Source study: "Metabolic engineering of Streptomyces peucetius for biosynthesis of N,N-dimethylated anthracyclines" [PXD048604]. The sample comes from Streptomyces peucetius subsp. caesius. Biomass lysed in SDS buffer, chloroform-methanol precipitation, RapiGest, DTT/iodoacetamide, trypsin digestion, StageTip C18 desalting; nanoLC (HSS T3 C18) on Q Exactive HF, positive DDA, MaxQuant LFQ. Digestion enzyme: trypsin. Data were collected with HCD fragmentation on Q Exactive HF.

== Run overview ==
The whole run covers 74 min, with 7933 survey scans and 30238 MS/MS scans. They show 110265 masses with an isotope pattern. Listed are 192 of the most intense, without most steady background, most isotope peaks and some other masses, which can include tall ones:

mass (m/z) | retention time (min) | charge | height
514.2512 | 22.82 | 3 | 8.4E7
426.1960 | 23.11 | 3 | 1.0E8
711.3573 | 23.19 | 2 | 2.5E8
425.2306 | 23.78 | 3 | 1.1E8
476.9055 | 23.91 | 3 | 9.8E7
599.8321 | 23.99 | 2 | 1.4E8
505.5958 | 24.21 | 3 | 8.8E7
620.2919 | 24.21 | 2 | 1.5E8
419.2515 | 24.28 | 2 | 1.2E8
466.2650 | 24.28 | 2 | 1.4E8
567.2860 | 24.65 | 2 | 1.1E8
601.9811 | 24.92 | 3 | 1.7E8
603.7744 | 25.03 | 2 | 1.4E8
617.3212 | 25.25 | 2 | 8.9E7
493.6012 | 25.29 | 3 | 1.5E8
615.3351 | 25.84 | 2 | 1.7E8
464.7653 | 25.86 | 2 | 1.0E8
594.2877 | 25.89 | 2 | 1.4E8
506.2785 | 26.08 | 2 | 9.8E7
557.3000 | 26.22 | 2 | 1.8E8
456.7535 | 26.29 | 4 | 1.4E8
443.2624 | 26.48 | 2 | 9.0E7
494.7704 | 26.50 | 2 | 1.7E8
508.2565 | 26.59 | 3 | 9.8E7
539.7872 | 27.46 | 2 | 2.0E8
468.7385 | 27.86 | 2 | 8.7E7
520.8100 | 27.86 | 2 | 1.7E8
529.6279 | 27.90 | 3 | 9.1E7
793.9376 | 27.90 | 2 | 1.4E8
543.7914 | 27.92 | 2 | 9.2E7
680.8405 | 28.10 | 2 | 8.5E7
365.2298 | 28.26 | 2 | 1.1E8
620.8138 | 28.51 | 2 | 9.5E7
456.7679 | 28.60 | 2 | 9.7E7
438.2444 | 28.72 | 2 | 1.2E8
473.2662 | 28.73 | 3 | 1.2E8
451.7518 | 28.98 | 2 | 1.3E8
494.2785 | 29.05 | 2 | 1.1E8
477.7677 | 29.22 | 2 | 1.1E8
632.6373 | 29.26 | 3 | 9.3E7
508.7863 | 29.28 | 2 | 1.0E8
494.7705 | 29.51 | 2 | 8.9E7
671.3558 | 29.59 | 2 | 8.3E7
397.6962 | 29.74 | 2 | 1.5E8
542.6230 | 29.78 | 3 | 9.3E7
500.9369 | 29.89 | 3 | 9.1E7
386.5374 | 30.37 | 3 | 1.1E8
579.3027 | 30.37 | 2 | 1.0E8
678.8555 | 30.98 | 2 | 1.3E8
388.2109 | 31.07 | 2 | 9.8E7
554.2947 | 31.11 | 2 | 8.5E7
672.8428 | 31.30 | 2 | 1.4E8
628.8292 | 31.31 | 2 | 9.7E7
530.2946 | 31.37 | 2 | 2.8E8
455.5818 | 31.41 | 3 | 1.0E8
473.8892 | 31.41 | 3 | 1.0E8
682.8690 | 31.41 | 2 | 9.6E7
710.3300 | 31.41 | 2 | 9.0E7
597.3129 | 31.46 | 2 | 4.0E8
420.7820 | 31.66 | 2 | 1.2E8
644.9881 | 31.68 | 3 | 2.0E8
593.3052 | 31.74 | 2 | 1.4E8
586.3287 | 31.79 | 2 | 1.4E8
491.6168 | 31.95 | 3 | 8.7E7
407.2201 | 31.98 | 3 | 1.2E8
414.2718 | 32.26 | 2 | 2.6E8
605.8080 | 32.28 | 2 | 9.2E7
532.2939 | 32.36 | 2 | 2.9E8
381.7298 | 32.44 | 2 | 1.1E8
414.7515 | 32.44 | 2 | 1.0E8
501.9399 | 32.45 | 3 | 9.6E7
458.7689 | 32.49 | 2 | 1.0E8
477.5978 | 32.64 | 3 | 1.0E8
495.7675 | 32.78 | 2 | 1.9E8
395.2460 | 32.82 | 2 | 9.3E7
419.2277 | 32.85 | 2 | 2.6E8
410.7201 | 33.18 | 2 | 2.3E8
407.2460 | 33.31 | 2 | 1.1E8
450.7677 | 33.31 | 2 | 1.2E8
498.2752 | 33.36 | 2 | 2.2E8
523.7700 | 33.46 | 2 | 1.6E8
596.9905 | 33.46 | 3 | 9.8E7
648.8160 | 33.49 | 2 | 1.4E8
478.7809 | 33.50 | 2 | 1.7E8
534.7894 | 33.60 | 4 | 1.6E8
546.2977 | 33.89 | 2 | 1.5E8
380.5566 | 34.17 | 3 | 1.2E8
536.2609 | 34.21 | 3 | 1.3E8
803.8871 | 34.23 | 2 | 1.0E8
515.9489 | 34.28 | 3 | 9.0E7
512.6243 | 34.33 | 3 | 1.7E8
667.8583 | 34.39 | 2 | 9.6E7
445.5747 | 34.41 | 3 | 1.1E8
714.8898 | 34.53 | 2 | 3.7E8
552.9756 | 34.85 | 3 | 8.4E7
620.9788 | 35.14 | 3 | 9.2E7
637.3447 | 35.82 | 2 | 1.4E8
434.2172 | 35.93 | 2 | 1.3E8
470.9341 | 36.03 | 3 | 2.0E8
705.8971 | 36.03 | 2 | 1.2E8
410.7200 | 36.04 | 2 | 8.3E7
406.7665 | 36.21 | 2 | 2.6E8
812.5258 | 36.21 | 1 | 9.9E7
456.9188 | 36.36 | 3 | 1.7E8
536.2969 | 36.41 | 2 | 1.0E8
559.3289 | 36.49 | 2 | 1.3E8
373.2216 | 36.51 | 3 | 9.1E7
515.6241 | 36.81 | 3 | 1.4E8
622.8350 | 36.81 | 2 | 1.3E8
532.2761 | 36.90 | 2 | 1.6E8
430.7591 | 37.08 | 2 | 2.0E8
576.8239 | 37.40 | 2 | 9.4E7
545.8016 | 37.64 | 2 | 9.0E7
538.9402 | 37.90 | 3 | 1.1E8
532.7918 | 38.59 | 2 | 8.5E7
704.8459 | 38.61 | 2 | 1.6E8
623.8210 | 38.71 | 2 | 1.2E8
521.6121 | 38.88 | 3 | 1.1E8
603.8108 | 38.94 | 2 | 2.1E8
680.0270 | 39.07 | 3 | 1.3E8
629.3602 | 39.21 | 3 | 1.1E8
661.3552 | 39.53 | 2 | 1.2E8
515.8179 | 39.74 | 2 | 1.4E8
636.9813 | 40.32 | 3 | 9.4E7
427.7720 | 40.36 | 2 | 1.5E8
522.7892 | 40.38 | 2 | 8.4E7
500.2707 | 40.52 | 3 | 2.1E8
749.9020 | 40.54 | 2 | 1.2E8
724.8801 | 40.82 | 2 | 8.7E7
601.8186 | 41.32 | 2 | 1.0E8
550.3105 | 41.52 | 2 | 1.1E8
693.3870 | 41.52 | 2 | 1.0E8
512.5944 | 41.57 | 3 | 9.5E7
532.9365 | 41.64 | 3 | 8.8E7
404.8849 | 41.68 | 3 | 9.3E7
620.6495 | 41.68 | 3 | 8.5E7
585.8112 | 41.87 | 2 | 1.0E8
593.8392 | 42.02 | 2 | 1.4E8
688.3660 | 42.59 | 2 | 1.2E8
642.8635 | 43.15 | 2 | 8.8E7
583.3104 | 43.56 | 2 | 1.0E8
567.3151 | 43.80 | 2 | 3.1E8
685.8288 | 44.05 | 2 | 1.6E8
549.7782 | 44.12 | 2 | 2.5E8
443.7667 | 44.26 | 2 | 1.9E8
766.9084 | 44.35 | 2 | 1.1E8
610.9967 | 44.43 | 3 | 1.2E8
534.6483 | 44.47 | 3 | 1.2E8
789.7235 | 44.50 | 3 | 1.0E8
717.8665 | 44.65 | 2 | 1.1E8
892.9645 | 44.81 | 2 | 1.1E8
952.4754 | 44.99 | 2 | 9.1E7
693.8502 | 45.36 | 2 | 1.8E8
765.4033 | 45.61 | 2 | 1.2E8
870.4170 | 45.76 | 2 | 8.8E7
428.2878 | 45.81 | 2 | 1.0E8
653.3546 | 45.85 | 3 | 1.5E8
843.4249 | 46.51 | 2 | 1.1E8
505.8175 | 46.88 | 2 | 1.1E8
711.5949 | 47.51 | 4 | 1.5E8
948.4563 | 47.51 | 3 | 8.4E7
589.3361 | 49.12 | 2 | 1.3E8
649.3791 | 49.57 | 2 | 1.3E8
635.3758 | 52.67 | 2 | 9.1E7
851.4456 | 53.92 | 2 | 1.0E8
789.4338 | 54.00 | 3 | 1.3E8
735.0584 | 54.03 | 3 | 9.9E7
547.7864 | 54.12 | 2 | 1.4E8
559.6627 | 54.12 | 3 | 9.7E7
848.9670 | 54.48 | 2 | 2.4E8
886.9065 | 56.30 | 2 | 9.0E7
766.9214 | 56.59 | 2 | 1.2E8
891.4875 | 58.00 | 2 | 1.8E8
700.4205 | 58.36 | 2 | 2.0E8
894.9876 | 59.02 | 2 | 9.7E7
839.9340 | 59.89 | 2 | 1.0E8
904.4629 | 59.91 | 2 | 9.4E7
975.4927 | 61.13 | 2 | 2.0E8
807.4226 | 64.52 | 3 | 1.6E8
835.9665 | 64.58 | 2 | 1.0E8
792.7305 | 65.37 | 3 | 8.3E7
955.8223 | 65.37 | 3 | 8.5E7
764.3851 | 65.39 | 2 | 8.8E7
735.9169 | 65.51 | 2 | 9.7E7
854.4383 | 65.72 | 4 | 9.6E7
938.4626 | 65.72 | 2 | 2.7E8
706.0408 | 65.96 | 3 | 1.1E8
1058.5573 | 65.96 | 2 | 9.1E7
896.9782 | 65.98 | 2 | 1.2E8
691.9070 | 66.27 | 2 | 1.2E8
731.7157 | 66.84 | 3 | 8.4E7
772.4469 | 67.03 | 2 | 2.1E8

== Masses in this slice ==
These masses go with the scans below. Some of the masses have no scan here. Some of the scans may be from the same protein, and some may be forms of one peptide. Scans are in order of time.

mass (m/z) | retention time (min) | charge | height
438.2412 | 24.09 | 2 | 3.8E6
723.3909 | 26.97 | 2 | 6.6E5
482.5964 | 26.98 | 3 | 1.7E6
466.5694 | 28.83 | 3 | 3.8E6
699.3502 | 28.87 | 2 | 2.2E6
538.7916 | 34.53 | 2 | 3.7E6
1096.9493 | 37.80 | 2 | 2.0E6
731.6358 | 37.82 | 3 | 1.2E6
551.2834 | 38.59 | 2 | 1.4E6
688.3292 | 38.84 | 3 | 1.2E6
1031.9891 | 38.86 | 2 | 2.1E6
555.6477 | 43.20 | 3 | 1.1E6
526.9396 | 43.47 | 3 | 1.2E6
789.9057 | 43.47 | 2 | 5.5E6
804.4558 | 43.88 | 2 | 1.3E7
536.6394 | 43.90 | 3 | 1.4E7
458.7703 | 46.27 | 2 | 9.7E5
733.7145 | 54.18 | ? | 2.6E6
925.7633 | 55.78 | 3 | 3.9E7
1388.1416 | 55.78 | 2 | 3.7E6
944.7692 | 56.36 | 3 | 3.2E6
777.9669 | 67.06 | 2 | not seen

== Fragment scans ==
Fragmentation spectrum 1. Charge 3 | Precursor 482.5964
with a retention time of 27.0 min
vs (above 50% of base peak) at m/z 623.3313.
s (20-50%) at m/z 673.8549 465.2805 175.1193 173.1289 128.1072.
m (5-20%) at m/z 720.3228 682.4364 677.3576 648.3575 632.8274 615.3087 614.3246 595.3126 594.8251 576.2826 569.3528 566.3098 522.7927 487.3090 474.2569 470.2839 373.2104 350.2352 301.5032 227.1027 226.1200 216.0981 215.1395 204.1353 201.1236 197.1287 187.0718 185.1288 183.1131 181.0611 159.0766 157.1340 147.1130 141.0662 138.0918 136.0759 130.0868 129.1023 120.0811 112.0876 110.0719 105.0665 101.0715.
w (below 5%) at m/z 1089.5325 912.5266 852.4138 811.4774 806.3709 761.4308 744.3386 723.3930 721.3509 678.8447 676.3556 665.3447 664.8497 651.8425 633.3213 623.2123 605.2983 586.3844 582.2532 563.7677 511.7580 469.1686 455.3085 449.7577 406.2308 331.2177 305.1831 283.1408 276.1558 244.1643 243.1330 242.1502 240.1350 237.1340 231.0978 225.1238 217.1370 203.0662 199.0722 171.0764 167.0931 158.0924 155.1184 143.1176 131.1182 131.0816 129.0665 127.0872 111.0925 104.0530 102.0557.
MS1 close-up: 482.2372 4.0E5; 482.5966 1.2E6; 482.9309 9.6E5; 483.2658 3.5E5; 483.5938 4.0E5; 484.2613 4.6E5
Best match: VTGGSDTELVGVRR, probability 0.99
Interpreted peaks: imm E (102.0557), imm R-NH3 (112.0876), internal TG-CO (131.0816), internal TG-H2O (141.0662), y1-NH3 (158.0924), internal TG (159.0766), a2 (173.1289), y1 (175.1193), b2-H2O (183.1131), b2 (201.1236), internal SD (203.0662), internal TGG (216.0981), internal TE (231.0978), b3-H2O (240.1350), y2 (331.2177), y6++ (350.2352), y8++ (465.2805), y4-NH3 (470.2839), y4 (487.3090), y9++ (522.7927), y10++ (566.3098), y5-NH3 (569.3528), y5 (586.3844), y11++ (594.8251), y12-H2O++ (614.3246), y12++ (623.3313), y13-H2O++ (664.8497), y13-NH3++ (665.3447), y13++ (673.8549), y6-NH3 (682.4364), precursor++ (723.3930), y7-NH3 (811.4774), y8-NH3 (912.5266)
Another precursor seems to contribute: ELDMTPEK, 2+, precursor 481.73. Ions: y1 (147.1130), b2 (243.1330), y2 (276.1558), y3 (373.2104), y4 (474.2569), y5 (605.2983), y6 (720.3228)

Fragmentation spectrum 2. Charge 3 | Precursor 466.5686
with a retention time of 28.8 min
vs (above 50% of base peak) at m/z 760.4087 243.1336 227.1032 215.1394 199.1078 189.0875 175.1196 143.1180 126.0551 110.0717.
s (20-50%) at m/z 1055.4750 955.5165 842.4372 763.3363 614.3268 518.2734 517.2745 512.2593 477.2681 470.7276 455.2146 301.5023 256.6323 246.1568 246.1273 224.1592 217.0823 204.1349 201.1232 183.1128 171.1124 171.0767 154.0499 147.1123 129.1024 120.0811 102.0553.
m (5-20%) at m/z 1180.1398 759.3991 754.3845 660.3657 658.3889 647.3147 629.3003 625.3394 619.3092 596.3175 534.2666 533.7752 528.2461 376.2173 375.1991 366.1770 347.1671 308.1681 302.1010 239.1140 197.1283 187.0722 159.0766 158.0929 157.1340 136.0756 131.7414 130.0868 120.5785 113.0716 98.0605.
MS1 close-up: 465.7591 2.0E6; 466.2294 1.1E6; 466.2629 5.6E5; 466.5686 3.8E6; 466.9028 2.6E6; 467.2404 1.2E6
Best match: SEPEIDIHTTAGK, probability 0.99
Interpreted peaks: imm E (102.0553), imm H (110.0717), y1-H2O (129.1024), y1-NH3 (130.0868), y1 (147.1123), a2 (189.0875), y2 (204.1349), b2 (217.0823), internal DIH (366.1770), y4 (376.2173), internal PEID (455.2146), y5 (477.2681), y10-H2O++ (533.7752), y10-NH3++ (534.2666), y6-H2O (596.3175), y6 (614.3268), y12-NH3++ (647.3147), y8 (842.4372), y9 (955.5165)

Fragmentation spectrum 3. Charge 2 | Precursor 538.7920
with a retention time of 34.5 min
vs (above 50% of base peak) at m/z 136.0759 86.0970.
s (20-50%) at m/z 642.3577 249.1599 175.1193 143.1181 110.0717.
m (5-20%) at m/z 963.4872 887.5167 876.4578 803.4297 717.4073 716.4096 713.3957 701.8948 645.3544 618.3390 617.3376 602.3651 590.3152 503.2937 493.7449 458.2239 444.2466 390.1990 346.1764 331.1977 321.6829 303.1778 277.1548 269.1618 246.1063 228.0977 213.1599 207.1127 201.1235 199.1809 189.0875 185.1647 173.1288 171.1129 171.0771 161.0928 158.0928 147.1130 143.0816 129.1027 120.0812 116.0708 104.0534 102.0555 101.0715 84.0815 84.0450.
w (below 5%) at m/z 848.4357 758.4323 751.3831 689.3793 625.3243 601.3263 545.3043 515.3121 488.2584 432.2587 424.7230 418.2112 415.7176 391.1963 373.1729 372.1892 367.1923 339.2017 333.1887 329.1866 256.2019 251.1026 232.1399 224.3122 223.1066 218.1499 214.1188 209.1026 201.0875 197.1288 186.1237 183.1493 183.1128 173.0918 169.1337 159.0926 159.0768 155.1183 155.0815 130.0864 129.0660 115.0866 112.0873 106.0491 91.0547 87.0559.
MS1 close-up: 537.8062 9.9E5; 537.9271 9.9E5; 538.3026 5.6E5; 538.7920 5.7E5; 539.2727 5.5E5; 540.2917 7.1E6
Best match: LSYAPLQER, probability 0.98
Interpreted peaks: imm E-H2O (84.0450), imm L/I (86.0970), imm Q (101.0715), imm E (102.0555), imm R-NH3 (112.0873), imm Y (136.0759), y1-NH3 (158.0928), a2 (173.1288), y1 (175.1193), b2-H2O (183.1128), b2 (201.1235), internal SY-CO (223.1066), internal SY (251.1026), y5++ (321.6829), internal PLQ (339.2017), b3-H2O (346.1764), y4 (545.3043), y5 (642.3577), y6 (713.3957), y7 (876.4578), y8 (963.4872)

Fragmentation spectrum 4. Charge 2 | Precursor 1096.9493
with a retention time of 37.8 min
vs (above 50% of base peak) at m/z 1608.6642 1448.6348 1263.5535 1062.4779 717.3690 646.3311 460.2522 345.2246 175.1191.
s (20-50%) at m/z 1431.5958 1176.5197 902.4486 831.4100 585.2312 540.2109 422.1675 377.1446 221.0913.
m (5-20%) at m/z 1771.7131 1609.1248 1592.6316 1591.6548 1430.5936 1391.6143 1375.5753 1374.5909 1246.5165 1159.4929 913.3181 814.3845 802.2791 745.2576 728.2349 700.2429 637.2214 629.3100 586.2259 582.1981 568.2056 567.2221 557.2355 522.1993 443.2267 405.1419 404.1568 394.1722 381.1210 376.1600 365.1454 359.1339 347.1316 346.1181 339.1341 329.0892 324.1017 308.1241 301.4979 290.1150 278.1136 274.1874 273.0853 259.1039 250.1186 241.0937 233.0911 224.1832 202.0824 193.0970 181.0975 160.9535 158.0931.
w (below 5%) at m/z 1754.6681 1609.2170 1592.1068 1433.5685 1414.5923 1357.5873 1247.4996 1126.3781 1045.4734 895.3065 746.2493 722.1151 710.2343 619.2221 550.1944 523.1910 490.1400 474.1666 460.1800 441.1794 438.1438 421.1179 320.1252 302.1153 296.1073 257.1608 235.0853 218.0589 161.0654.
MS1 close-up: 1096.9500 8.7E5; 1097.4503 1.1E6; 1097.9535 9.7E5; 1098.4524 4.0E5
Best match: YGSNYC[Carbamidomethyl]GQSNC[Carbamidomethyl]ANAWDAVR, probability 0.99
Interpreted peaks: y1-NH3 (158.0931), y1 (175.1191), a2 (193.0970), internal SN (202.0824), internal C[Carbamidomethyl]G (218.0589), b2 (221.0913), internal GSN-H2O (241.0937), internal NY-CO (250.1186), y2-NH3 (257.1608), internal GSN (259.1039), y2 (274.1874), internal NY (278.1136), b3-H2O (290.1150), internal YC[Carbamidomethyl]-CO (296.1073), internal WD (302.1153), b3 (308.1241), internal YC[Carbamidomethyl] (324.1017), y3 (345.2246), internal C[Carbamidomethyl]GQ (346.1181), internal SNY (365.1454), internal YC[Carbamidomethyl]G (381.1210), a4 (394.1722), b4-H2O (404.1568), b4-NH3 (405.1419), b4 (422.1675), internal NYC[Carbamidomethyl] (438.1438), y4-NH3 (443.2267), y4 (460.2522), a5 (557.2355), b5-H2O (567.2221), b5-NH3 (568.2056), b5 (585.2312), y5-NH3 (629.3100), y5 (646.3311), y6 (717.3690), b6-NH3 (728.2349), b6 (745.2576), b7 (802.2791), y7-NH3 (814.3845), y7 (831.4100), y8 (902.4486), b8-NH3 (913.3181), y9 (1062.4779), y10-NH3 (1159.4929), y10 (1176.5197), y11-NH3 (1246.5165), y11 (1263.5535), y12-NH3 (1374.5909), y12 (1391.6143), y13-NH3 (1431.5958), y13 (1448.6348), y14 (1608.6642), y15 (1771.7131)

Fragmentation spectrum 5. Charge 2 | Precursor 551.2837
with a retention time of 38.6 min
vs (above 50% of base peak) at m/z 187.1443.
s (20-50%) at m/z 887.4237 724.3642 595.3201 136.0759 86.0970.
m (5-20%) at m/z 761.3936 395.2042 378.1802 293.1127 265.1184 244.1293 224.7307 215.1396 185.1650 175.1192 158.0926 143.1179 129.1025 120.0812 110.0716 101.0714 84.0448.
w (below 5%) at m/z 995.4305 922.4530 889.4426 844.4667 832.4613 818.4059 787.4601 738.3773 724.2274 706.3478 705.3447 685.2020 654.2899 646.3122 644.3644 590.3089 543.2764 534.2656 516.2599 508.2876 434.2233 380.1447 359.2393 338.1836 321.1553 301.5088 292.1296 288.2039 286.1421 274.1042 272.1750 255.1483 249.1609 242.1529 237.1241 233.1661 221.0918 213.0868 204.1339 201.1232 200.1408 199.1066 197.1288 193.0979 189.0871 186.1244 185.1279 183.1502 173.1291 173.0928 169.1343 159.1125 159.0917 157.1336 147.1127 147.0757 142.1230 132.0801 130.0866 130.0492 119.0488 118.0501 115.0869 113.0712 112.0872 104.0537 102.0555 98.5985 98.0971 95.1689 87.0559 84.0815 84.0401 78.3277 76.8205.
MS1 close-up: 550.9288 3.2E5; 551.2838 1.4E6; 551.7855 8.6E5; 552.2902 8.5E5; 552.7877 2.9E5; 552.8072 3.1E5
Best match: TLYESLGYR, probability 0.99
Interpreted peaks: imm E-H2O (84.0448), imm L/I (86.0970), imm E (102.0555), imm R-NH3 (112.0872), imm Y (136.0759), y1-NH3 (158.0926), internal SL-CO (173.1291), y1 (175.1192), a2 (187.1443), internal GY-CO (193.0979), b2-H2O (197.1288), internal SL (201.1232), b2 (215.1396), internal GY (221.0918), internal YE-CO (265.1184), internal YE (293.1127), y2-NH3 (321.1553), y2 (338.1836), y3-NH3 (378.1802), internal YES (380.1447), y3 (395.2042), y4 (508.2876), y5 (595.3201), y6-H2O (706.3478), y6 (724.3642), y7 (887.4237)

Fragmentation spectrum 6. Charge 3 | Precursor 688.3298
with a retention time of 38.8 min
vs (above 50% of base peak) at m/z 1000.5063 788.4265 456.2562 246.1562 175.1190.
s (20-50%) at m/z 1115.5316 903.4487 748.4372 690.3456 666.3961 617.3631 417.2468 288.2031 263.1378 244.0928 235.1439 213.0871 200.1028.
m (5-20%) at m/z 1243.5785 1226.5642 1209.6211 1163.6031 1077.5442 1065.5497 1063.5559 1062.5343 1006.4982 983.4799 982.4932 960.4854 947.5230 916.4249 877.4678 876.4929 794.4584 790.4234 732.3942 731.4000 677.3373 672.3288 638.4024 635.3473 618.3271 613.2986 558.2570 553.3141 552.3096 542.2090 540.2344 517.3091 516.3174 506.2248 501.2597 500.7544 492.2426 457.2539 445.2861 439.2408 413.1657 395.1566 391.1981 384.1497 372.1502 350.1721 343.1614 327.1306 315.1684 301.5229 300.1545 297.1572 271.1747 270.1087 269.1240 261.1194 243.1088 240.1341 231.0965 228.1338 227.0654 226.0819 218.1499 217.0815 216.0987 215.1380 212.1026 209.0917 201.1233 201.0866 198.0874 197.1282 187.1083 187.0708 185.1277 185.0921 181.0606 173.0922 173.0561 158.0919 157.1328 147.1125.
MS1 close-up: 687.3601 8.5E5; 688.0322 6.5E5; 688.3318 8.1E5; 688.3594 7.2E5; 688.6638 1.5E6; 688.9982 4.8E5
Best match: GDAQSVYVQDPDGNTVELR, probability 0.99
Interpreted peaks: y1-NH3 (158.0919), b2 (173.0561), y1 (175.1190), a3 (216.0987), b3-H2O (226.0819), b3 (244.0928), internal PDG (270.1087), y2-NH3 (271.1747), y2 (288.2031), internal QSV-H2O (297.1572), internal QSV (315.1684), internal VQD (343.1614), internal SVY (350.1721), b4 (372.1502), internal PDGN (384.1497), internal YVQ (391.1981), y3 (417.2468), y9-NH3++ (492.2426), y9++ (500.7544), y9++ isotope (501.2597), internal YVQD (506.2248), y4 (516.3174), b6-H2O (540.2344), b6 (558.2570), y11-H2O++ (613.2986), y5 (617.3631), y6 (731.4000), y7 (788.4265), y8 (903.4487), y9-H2O (982.4932), y9-NH3 (983.4799), y9 (1000.5063), y10 (1115.5316), y11-NH3 (1226.5642), y11 (1243.5785)

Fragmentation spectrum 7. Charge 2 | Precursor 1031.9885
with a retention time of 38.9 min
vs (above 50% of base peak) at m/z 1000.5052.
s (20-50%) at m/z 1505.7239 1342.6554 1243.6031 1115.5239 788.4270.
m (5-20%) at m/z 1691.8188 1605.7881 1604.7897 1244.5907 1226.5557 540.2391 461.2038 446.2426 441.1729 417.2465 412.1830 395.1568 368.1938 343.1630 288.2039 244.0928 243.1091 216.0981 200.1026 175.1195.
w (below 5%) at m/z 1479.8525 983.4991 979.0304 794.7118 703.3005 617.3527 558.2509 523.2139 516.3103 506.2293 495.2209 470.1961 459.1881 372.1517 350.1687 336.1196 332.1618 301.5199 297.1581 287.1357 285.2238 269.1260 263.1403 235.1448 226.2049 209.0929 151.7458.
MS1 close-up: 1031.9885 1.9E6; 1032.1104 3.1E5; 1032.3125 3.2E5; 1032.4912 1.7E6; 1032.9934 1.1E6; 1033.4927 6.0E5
The same neutral mass as scan 6, in a different charge state and at about the same time. Recurring here: that scan's y2, y3, y4, y5, y7, y9, y10 and y11.
Best match: GDAQSVYVQDPDGNTVELR, probability 0.99
Interpreted peaks: y1 (175.1195), internal AQ (200.1026), a3 (216.0981), internal VY-CO (235.1448), b3 (244.0928), internal VY (263.1403), internal AQS-H2O (269.1260), internal AQS (287.1357), y2 (288.2039), internal SVY-H2O (332.1618), internal VQD (343.1630), internal SVY (350.1687), b4 (372.1517), y3 (417.2465), b5-H2O (441.1729), b5 (459.1881), y4 (516.3103), b6-H2O (540.2391), b6 (558.2509), y5 (617.3527), b7-H2O (703.3005), y7 (788.4270), y9 (1000.5052), y10 (1115.5239), y11-NH3 (1226.5557), y11 (1243.6031), y12 (1342.6554), y13 (1505.7239), y14 (1604.7897), y14 isotope (1605.7881), y15 (1691.8188)

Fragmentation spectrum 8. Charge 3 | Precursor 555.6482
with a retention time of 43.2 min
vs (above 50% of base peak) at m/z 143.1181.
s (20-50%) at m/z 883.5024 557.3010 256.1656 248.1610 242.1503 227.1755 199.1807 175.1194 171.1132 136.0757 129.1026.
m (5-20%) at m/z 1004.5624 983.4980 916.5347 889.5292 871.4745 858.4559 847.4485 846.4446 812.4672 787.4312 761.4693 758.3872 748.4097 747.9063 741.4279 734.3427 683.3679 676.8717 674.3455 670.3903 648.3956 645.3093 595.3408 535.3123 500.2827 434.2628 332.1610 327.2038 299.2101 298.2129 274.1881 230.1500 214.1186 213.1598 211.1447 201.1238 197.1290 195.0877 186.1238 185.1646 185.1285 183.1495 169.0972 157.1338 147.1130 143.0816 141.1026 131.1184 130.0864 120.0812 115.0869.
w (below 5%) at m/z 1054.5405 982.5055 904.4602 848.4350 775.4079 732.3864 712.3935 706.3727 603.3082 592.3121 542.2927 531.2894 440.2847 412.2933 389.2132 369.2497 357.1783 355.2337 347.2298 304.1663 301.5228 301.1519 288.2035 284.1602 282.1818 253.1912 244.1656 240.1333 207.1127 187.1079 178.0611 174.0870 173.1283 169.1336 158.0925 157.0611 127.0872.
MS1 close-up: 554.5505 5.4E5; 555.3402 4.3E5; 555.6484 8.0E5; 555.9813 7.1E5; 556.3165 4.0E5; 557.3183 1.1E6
Best match: GLAAYK[Carbamidomethyl]DQILTSVTK, probability 0.75 / something unlisted, probability 0.25
Interpreted peaks: y1-H2O (129.1026), y1-NH3 (130.0864), imm Y (136.0757), a2 (143.1181), y1 (147.1130), b2 (171.1132), y2-H2O (230.1500), b3 (242.1503), y2 (248.1610), internal LAA (256.1656), y3 (347.2298), internal QIL (355.2337), internal DQI (357.1783), y4 (434.2628), y5 (535.3123), internal K[Carbamidomethyl]DQI (542.2927), b10-NH3++ (557.3010), y10++ (595.3408), y6 (648.3956), y11++ (676.8717), y12++ (712.3935), y13++ (747.9063), y13++ isotope (748.4097), b7-H2O (758.3872), y7 (761.4693), y8 (889.5292), b8 (904.4602), y9 (1004.5624)

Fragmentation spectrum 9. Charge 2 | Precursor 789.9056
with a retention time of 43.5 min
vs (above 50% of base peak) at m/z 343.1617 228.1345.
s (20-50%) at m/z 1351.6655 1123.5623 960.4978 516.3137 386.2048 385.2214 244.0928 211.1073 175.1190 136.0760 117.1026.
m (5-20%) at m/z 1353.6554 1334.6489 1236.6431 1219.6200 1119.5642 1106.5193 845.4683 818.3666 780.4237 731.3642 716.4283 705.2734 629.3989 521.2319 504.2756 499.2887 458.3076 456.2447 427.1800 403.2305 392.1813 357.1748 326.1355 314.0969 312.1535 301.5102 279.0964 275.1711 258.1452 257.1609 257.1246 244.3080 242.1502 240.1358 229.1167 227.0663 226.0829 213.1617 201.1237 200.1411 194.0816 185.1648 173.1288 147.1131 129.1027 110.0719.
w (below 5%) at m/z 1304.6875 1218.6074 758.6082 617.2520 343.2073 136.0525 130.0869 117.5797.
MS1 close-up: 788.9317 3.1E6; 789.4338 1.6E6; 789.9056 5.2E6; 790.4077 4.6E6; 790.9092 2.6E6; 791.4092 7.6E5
Best match: VQDLYDESILQQK, probability 0.99
Interpreted peaks: y1-H2O (129.1027), y1-NH3 (130.0869), imm Y (136.0760), y1 (147.1131), internal SI-CO (173.1288), a2 (200.1411), internal SI (201.1237), b2-NH3 (211.1073), b2 (228.1345), internal DL (229.1167), internal LQ (242.1502), internal QD (244.0928), internal QQ (257.1246), y2-H2O (257.1609), y2-NH3 (258.1452), y2 (275.1711), internal YD (279.0964), b3-NH3 (326.1355), b3 (343.1617), internal QDL (357.1748), y3-H2O (385.2214), y3-NH3 (386.2048), internal DLY (392.1813), y3 (403.2305), b4 (456.2447), y4-NH3 (499.2887), y4 (516.3137), y5 (629.3989), y6 (716.4283), y12-H2O++ (731.3642), y7 (845.4683), y8 (960.4978), y9 (1123.5623), y10-NH3 (1219.6200), y10 (1236.6431), y11-NH3 (1334.6489), y11 (1351.6655)

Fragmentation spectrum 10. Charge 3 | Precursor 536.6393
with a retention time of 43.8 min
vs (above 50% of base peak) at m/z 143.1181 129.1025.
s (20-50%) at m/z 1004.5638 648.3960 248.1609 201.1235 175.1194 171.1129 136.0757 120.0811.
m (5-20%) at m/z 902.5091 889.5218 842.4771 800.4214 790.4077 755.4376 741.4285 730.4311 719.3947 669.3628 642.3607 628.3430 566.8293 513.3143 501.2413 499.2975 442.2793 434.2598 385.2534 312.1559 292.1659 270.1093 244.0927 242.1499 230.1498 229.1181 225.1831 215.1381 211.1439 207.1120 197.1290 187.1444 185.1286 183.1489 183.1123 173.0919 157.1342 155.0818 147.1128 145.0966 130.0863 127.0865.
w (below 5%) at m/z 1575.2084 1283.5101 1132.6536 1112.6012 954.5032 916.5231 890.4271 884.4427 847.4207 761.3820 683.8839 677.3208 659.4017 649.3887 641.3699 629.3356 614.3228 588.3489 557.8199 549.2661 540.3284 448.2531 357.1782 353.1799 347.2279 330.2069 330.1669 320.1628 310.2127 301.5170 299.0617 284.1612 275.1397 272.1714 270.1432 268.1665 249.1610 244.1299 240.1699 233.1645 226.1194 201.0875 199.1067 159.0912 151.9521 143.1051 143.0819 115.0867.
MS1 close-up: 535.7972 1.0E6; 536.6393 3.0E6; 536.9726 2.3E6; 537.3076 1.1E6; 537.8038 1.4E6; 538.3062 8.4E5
Best match: GLAAYKDQILTSVTK, probability 0.99
Interpreted peaks: y1-H2O (129.1025), y1-NH3 (130.0863), imm Y (136.0757), a2 (143.1181), y1 (147.1128), b2 (171.1129), y2-H2O (230.1498), b3 (242.1499), y2 (248.1609), y3-NH3 (330.2069), y3 (347.2279), internal DQI (357.1782), y4 (434.2598), y10-H2O++ (557.8199), y10++ (566.8293), y6 (648.3960), y12++ (683.8839), y13++ (719.3947), b8 (847.4207), y8 (889.5218), y9 (1004.5638), y10 (1132.6536)
Another precursor seems to contribute: DLTLENPIR, 2+, precursor 535.80. Ions: y1 (175.1194), b2 (229.1181), b3 (330.1669), y3 (385.2534), y4 (499.2975), y5 (628.3430), y6 (741.4285), y7 (842.4771)

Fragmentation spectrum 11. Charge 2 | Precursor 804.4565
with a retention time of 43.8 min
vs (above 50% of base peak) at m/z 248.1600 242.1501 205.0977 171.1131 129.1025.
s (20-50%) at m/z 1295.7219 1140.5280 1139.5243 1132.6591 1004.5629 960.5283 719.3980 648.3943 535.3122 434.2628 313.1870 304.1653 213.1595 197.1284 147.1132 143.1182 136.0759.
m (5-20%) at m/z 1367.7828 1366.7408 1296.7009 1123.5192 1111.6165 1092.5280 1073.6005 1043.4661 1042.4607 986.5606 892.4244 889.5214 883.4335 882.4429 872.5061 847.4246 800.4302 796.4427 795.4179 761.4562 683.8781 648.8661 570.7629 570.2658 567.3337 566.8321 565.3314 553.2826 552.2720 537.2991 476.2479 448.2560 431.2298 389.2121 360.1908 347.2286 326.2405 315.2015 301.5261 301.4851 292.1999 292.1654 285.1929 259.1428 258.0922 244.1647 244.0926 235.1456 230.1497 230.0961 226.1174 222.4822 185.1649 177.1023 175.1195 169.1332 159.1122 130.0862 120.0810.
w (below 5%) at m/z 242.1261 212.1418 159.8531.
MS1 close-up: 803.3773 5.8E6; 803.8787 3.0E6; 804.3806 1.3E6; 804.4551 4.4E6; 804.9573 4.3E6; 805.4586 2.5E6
The same neutral mass as scan 10, in a different charge state and at about the same time. The peaks in common include scan 10's y3, y4, y6, y9, y10, y10++, y12++ and y13++.
Best match: GLAAYKDQILTSVTK, probability 0.99
Interpreted peaks: y1-H2O (129.1025), y1-NH3 (130.0862), imm Y (136.0759), a2 (143.1182), y1 (147.1132), b2 (171.1131), y2-H2O (230.1497), b3 (242.1501), internal DQ (244.0926), y2 (248.1600), a4 (285.1929), internal YK (292.1654), b4 (313.1870), y3 (347.2286), b7++ (360.1908), y4 (434.2628), a5 (448.2560), b5 (476.2479), y5 (535.3122), b10++ (537.2991), y10++ (566.8321), y10++ isotope (567.3337), y6 (648.3943), y12++ (683.8781), y13++ (719.3980), b8 (847.4246), y8-NH3 (872.5061), b9 (960.5283), y9-H2O (986.5606), y9 (1004.5629), b10 (1073.6005), y10 (1132.6591), y11 (1295.7219), y12 (1366.7408)

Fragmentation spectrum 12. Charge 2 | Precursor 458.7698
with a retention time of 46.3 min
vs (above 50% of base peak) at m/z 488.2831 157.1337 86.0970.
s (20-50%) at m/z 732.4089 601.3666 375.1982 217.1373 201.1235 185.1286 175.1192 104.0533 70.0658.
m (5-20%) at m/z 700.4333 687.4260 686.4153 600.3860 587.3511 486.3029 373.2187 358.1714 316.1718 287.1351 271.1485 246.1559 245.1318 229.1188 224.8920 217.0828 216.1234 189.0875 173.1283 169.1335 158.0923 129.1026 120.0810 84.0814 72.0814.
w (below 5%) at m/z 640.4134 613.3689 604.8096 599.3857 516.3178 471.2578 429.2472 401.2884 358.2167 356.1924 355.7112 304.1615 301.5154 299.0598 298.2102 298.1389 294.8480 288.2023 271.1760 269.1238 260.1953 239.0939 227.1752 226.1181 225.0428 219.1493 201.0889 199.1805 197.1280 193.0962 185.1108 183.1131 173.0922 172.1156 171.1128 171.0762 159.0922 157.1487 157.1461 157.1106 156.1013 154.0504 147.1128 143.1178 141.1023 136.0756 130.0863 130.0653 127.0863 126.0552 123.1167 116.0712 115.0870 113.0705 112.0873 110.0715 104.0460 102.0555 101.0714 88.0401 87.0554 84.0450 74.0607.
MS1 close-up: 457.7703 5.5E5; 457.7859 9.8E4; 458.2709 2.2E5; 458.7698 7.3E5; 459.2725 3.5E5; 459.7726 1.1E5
Best match: ALMLLAER, probability 0.99
Interpreted peaks: imm E-H2O (84.0450), imm L/I (86.0970), imm E (102.0555), imm M (104.0533), imm R-NH3 (112.0873), a2 (157.1337), y1-NH3 (158.0923), internal AE-CO (173.0922), y1 (175.1192), b2 (185.1286), internal LL-CO (199.1805), internal AE (201.0889), internal LM-CO (217.1373), internal LL (227.1752), internal LM (245.1318), y2-NH3 (287.1351), internal LLA (298.2102), y2 (304.1615), b3 (316.1718), y3-NH3 (358.1714), internal LML (358.2167), y3 (375.1982), y4-NH3 (471.2578), y4 (488.2831), y5 (601.3666), b6 (613.3689), y6 (732.4089)
Another precursor seems to contribute: DLSLLPTR, 2+, precursor 457.77. Ions: b2 (229.1188), y3 (373.2187), y4 (486.3029), y5 (599.3857), y6 (686.4153)

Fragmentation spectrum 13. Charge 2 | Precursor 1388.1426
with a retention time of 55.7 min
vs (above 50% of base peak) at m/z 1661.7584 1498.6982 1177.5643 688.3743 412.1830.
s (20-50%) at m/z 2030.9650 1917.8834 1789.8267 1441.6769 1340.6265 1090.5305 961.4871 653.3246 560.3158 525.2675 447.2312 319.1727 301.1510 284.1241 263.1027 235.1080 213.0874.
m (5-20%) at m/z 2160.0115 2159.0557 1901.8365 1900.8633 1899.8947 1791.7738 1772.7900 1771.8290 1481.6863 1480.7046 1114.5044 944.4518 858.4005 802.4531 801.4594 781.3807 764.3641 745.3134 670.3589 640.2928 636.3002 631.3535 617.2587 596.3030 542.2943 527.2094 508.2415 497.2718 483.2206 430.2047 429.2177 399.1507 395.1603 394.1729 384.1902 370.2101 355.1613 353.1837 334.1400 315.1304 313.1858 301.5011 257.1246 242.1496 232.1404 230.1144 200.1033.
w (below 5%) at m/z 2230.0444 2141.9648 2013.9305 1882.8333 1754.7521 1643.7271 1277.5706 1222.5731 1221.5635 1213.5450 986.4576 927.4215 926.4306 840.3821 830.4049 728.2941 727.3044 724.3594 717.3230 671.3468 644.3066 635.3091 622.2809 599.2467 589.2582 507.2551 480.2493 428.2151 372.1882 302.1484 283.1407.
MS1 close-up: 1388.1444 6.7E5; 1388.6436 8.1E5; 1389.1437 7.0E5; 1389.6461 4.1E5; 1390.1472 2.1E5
Best match: DFAPDAQLQQYGTYSEC[Carbamidomethyl]LGALQSGR, probability 0.99
Interpreted peaks: internal AQ (200.1033), internal PD (213.0874), y2 (232.1404), a2 (235.1080), internal QL (242.1496), internal QQ (257.1246), b2 (263.1027), internal APD (284.1241), y3-NH3 (302.1484), internal AQL (313.1858), internal DAQ (315.1304), y3 (319.1727), b3 (334.1400), internal APDA (355.1613), internal QLQ (370.2101), internal PDAQ (412.1830), internal DAQL (428.2151), y4-H2O (429.2177), y4-NH3 (430.2047), y4 (447.2312), internal PDAQL (525.2675), y5 (560.3158), a6 (589.2582), b6-H2O (599.2467), b6 (617.2587), y6 (631.3535), internal PDAQLQ (653.3246), y7-H2O (670.3589), y7-NH3 (671.3468), y7 (688.3743), a7 (717.3230), b7-H2O (727.3044), b7-NH3 (728.2941), b7 (745.3134), y8 (801.4594), a8 (830.4049), b8-H2O (840.3821), b8 (858.4005), y9 (961.4871), b9 (986.4576), y10 (1090.5305), y11 (1177.5643), y22++ (1221.5635), b11 (1277.5706), y12 (1340.6265), y13 (1441.6769), y14 (1498.6982), y15 (1661.7584), y16-NH3 (1772.7900), y16 (1789.8267), y17-NH3 (1900.8633), y17 (1917.8834), y18-NH3 (2013.9305), y18 (2030.9650), y20 (2230.0444)

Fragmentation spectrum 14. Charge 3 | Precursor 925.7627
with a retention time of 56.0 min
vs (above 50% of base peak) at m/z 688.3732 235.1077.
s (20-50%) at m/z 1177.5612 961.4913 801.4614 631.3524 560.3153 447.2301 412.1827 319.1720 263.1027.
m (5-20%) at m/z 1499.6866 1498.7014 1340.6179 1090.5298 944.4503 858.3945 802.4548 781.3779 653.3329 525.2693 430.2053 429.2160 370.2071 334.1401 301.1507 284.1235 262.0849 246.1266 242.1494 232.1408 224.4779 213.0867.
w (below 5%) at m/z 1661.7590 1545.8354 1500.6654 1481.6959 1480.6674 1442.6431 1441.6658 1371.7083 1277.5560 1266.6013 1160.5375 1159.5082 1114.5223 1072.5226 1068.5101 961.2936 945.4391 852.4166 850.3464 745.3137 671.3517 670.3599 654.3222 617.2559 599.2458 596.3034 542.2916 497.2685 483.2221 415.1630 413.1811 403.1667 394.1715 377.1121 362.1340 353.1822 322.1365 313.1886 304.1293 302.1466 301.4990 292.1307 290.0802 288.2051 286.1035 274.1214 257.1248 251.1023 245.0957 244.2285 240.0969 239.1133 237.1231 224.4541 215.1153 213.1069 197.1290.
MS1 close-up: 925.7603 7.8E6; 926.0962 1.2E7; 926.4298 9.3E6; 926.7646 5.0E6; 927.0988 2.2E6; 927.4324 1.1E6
The same neutral mass as scan 13, in a different charge state and at about the same time. Shared peaks include that scan's y8, y9, y10, y11, y12, y13, y14 and y15.
Best match: DFAPDAQLQQYGTYSEC[Carbamidomethyl]LGALQSGR, probability 0.99
Interpreted peaks: internal PD (213.0867), y2-NH3 (215.1153), y2 (232.1408), a2 (235.1077), internal QL (242.1494), internal C[Carbamidomethyl]L-CO (246.1266), internal YS (251.1023), internal QQ (257.1248), internal EC[Carbamidomethyl]-CO (262.0849), b2 (263.1027), internal C[Carbamidomethyl]L (274.1214), internal APD (284.1235), internal EC[Carbamidomethyl] (290.0802), internal QY (292.1307), y3-NH3 (302.1466), internal AQL (313.1886), y3 (319.1720), b3 (334.1401), internal QLQ (370.2071), internal SEC[Carbamidomethyl] (377.1121), internal EC[Carbamidomethyl]L (403.1667), internal PDAQ (412.1827), b4-H2O (413.1811), y4-H2O (429.2160), y4-NH3 (430.2053), y4 (447.2301), internal PDAQL (525.2693), y5 (560.3153), b6-H2O (599.2458), b6 (617.2559), y6 (631.3524), y7-H2O (670.3599), y7-NH3 (671.3517), y7 (688.3732), b7 (745.3137), y8 (801.4614), b8 (858.3945), y9 (961.4913), y10-H2O (1072.5226), y10 (1090.5298), b10 (1114.5223), y11-NH3 (1160.5375), y11 (1177.5612), y12 (1340.6179), y13 (1441.6658), y14 (1498.7014), y15 (1661.7590)

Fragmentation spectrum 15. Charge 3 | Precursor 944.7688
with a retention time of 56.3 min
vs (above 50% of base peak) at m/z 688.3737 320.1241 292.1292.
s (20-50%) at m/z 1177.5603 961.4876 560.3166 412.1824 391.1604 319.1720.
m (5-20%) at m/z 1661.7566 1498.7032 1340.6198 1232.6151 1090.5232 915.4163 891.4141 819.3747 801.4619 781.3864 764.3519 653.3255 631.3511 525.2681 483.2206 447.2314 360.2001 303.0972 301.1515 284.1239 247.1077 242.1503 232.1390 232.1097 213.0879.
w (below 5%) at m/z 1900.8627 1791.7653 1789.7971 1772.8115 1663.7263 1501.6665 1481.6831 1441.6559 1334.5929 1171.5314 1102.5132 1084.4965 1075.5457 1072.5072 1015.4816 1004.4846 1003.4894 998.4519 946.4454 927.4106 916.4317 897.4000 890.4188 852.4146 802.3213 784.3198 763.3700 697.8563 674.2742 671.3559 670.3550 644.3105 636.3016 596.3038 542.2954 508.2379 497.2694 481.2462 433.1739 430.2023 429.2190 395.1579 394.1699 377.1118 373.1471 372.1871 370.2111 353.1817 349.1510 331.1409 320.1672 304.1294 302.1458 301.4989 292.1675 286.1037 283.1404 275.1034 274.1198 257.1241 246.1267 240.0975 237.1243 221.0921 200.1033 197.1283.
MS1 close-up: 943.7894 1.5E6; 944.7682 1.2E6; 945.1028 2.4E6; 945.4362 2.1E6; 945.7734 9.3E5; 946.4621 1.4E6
Relative to scan 13, this peptide measures about 57.01 Da heavier. Recurring here: that scan's y9, y10, y11, y12, y13, y14, y15 and y16. Moved by the same mass: scan 13's b2 to 320.1241, b3 to 391.1604, b6 to 674.2742, b7 to 802.3213, b8 to 915.4163.
Best match: [Carbamidomethyl]-DFAPDAQLQQYGTYSEC[Carbamidomethyl]LGALQSGR, probability 0.65 / D[Carbamidomethyl]FAPDAQLQQYGTYSEC[Carbamidomethyl]LGALQSGR, probability 0.05 / something unlisted, probability 0.30
Positional isomers that this scan does not fully resolve.
Interpreted peaks (first sequence): internal AQ (200.1033), internal PD (213.0879), internal YG (221.0921), y2 (232.1390), internal QL (242.1503), internal C[Carbamidomethyl]L-CO (246.1267), internal QQ (257.1241), internal C[Carbamidomethyl]L (274.1198), internal APD (284.1239), a2 (292.1292), y3-NH3 (302.1458), y3 (319.1720), b2 (320.1241), internal C[Carbamidomethyl]LG (331.1409), internal QYG (349.1510), b3-H2O (373.1471), internal SEC[Carbamidomethyl] (377.1118), b3 (391.1604), internal PDAQ (412.1824), y4-H2O (429.2190), y4-NH3 (430.2023), y4 (447.2314), y9++ (481.2462), internal PDAQL (525.2681), y5-H2O (542.2954), y5 (560.3166), y6 (631.3511), internal PDAQLQ (653.3255), y7-H2O (670.3550), y7-NH3 (671.3559), b6 (674.2742), y7 (688.3737), b7-H2O (784.3198), y8 (801.4619), b7 (802.3213), b8-H2O (897.4000), b8 (915.4163), y9 (961.4876), y10-H2O (1072.5072), y10 (1090.5232), b10 (1171.5314), y11 (1177.5603), b11 (1334.5929), y12 (1340.6198), y13 (1441.6559), y14-NH3 (1481.6831), y14 (1498.7032), y15 (1661.7566), y16-NH3 (1772.8115), y16 (1789.7971), y17-NH3 (1900.8627)

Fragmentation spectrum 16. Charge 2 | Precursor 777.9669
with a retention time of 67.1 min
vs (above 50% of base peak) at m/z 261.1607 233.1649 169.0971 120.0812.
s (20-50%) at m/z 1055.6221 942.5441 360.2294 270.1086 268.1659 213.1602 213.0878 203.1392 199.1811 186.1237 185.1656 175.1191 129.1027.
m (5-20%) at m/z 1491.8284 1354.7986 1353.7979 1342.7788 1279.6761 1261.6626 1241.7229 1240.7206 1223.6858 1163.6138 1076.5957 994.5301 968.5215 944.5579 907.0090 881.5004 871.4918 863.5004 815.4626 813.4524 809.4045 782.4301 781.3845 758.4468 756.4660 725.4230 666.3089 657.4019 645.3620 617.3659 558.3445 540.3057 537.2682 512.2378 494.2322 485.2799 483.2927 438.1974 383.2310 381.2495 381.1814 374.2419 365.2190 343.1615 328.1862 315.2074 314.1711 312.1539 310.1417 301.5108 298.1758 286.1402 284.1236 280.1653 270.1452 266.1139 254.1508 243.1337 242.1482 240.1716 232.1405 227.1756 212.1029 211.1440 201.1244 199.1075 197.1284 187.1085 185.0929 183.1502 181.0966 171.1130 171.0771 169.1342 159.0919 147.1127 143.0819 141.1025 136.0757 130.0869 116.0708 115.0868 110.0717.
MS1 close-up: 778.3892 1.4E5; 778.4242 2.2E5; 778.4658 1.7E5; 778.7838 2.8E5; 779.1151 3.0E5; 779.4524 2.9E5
Best match: IVTSVIADVVNVLGR, probability 0.99
Interpreted peaks: y1 (175.1191), a2 (185.1656), b2 (213.1602), y2 (232.1405), b4-H2O (383.2310), y5 (558.3445), y6 (657.4019), y7 (756.4660), y8 (871.4918), y9 (942.5441), y10 (1055.6221), y12 (1241.7229), y13 (1342.7788)

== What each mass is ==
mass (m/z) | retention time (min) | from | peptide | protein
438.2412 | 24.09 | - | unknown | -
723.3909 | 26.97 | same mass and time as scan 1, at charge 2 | VTGGSDTELVGVRR | eccE
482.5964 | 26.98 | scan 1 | VTGGSDTELVGVRR | eccE
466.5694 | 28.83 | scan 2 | SEPEIDIHTTAGK | -
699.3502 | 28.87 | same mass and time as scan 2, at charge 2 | SEPEIDIHTTAGK | -
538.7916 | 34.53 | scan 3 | LSYAPLQER | eccE
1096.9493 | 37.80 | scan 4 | YGSNYC[Carbamidomethyl]GQSNC[Carbamidomethyl]ANAWDAVR | -
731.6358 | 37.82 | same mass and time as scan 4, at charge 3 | YGSNYC[Carbamidomethyl]GQSNC[Carbamidomethyl]ANAWDAVR | -
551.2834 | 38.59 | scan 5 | TLYESLGYR | GNAT family N-acetyltransferase (A0ABY6I2C4)
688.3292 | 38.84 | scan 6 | GDAQSVYVQDPDGNTVELR | -
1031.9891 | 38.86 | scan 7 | GDAQSVYVQDPDGNTVELR | -
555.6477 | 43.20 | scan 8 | GLAAYK[Carbamidomethyl]DQILTSVTK (uncertain) | -
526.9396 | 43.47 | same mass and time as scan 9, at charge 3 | VQDLYDESILQQK | -
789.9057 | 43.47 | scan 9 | VQDLYDESILQQK | -
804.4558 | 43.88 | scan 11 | GLAAYKDQILTSVTK | -
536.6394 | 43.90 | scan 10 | GLAAYKDQILTSVTK | -
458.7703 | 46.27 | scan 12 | ALMLLAER | GNAT family N-acetyltransferase (A0ABY6I2C4)
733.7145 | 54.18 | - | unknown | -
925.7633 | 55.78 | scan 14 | DFAPDAQLQQYGTYSEC[Carbamidomethyl]LGALQSGR | -
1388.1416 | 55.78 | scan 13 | DFAPDAQLQQYGTYSEC[Carbamidomethyl]LGALQSGR | -
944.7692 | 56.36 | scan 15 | [Carbamidomethyl]-DFAPDAQLQQYGTYSEC[Carbamidomethyl]LGALQSGR (uncertain) | -
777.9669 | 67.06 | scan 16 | IVTSVIADVVNVLGR | HpcH/HpaI aldolase/citrate lyase family protein (A0ABY6I4K9)

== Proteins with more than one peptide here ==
- Scans 1 and 3: 2 peptides of Type VII secretion protein EccE (eccE, A0ABY6ICL6). These scans cover residues 226-234 and 397-410 of its 444 residues.
- Scans 5 and 12: 2 peptides of GNAT family N-acetyltransferase (OGH68_06370, A0ABY6I2C4). These scans cover residues 230-237 and 260-268 of its 279 residues.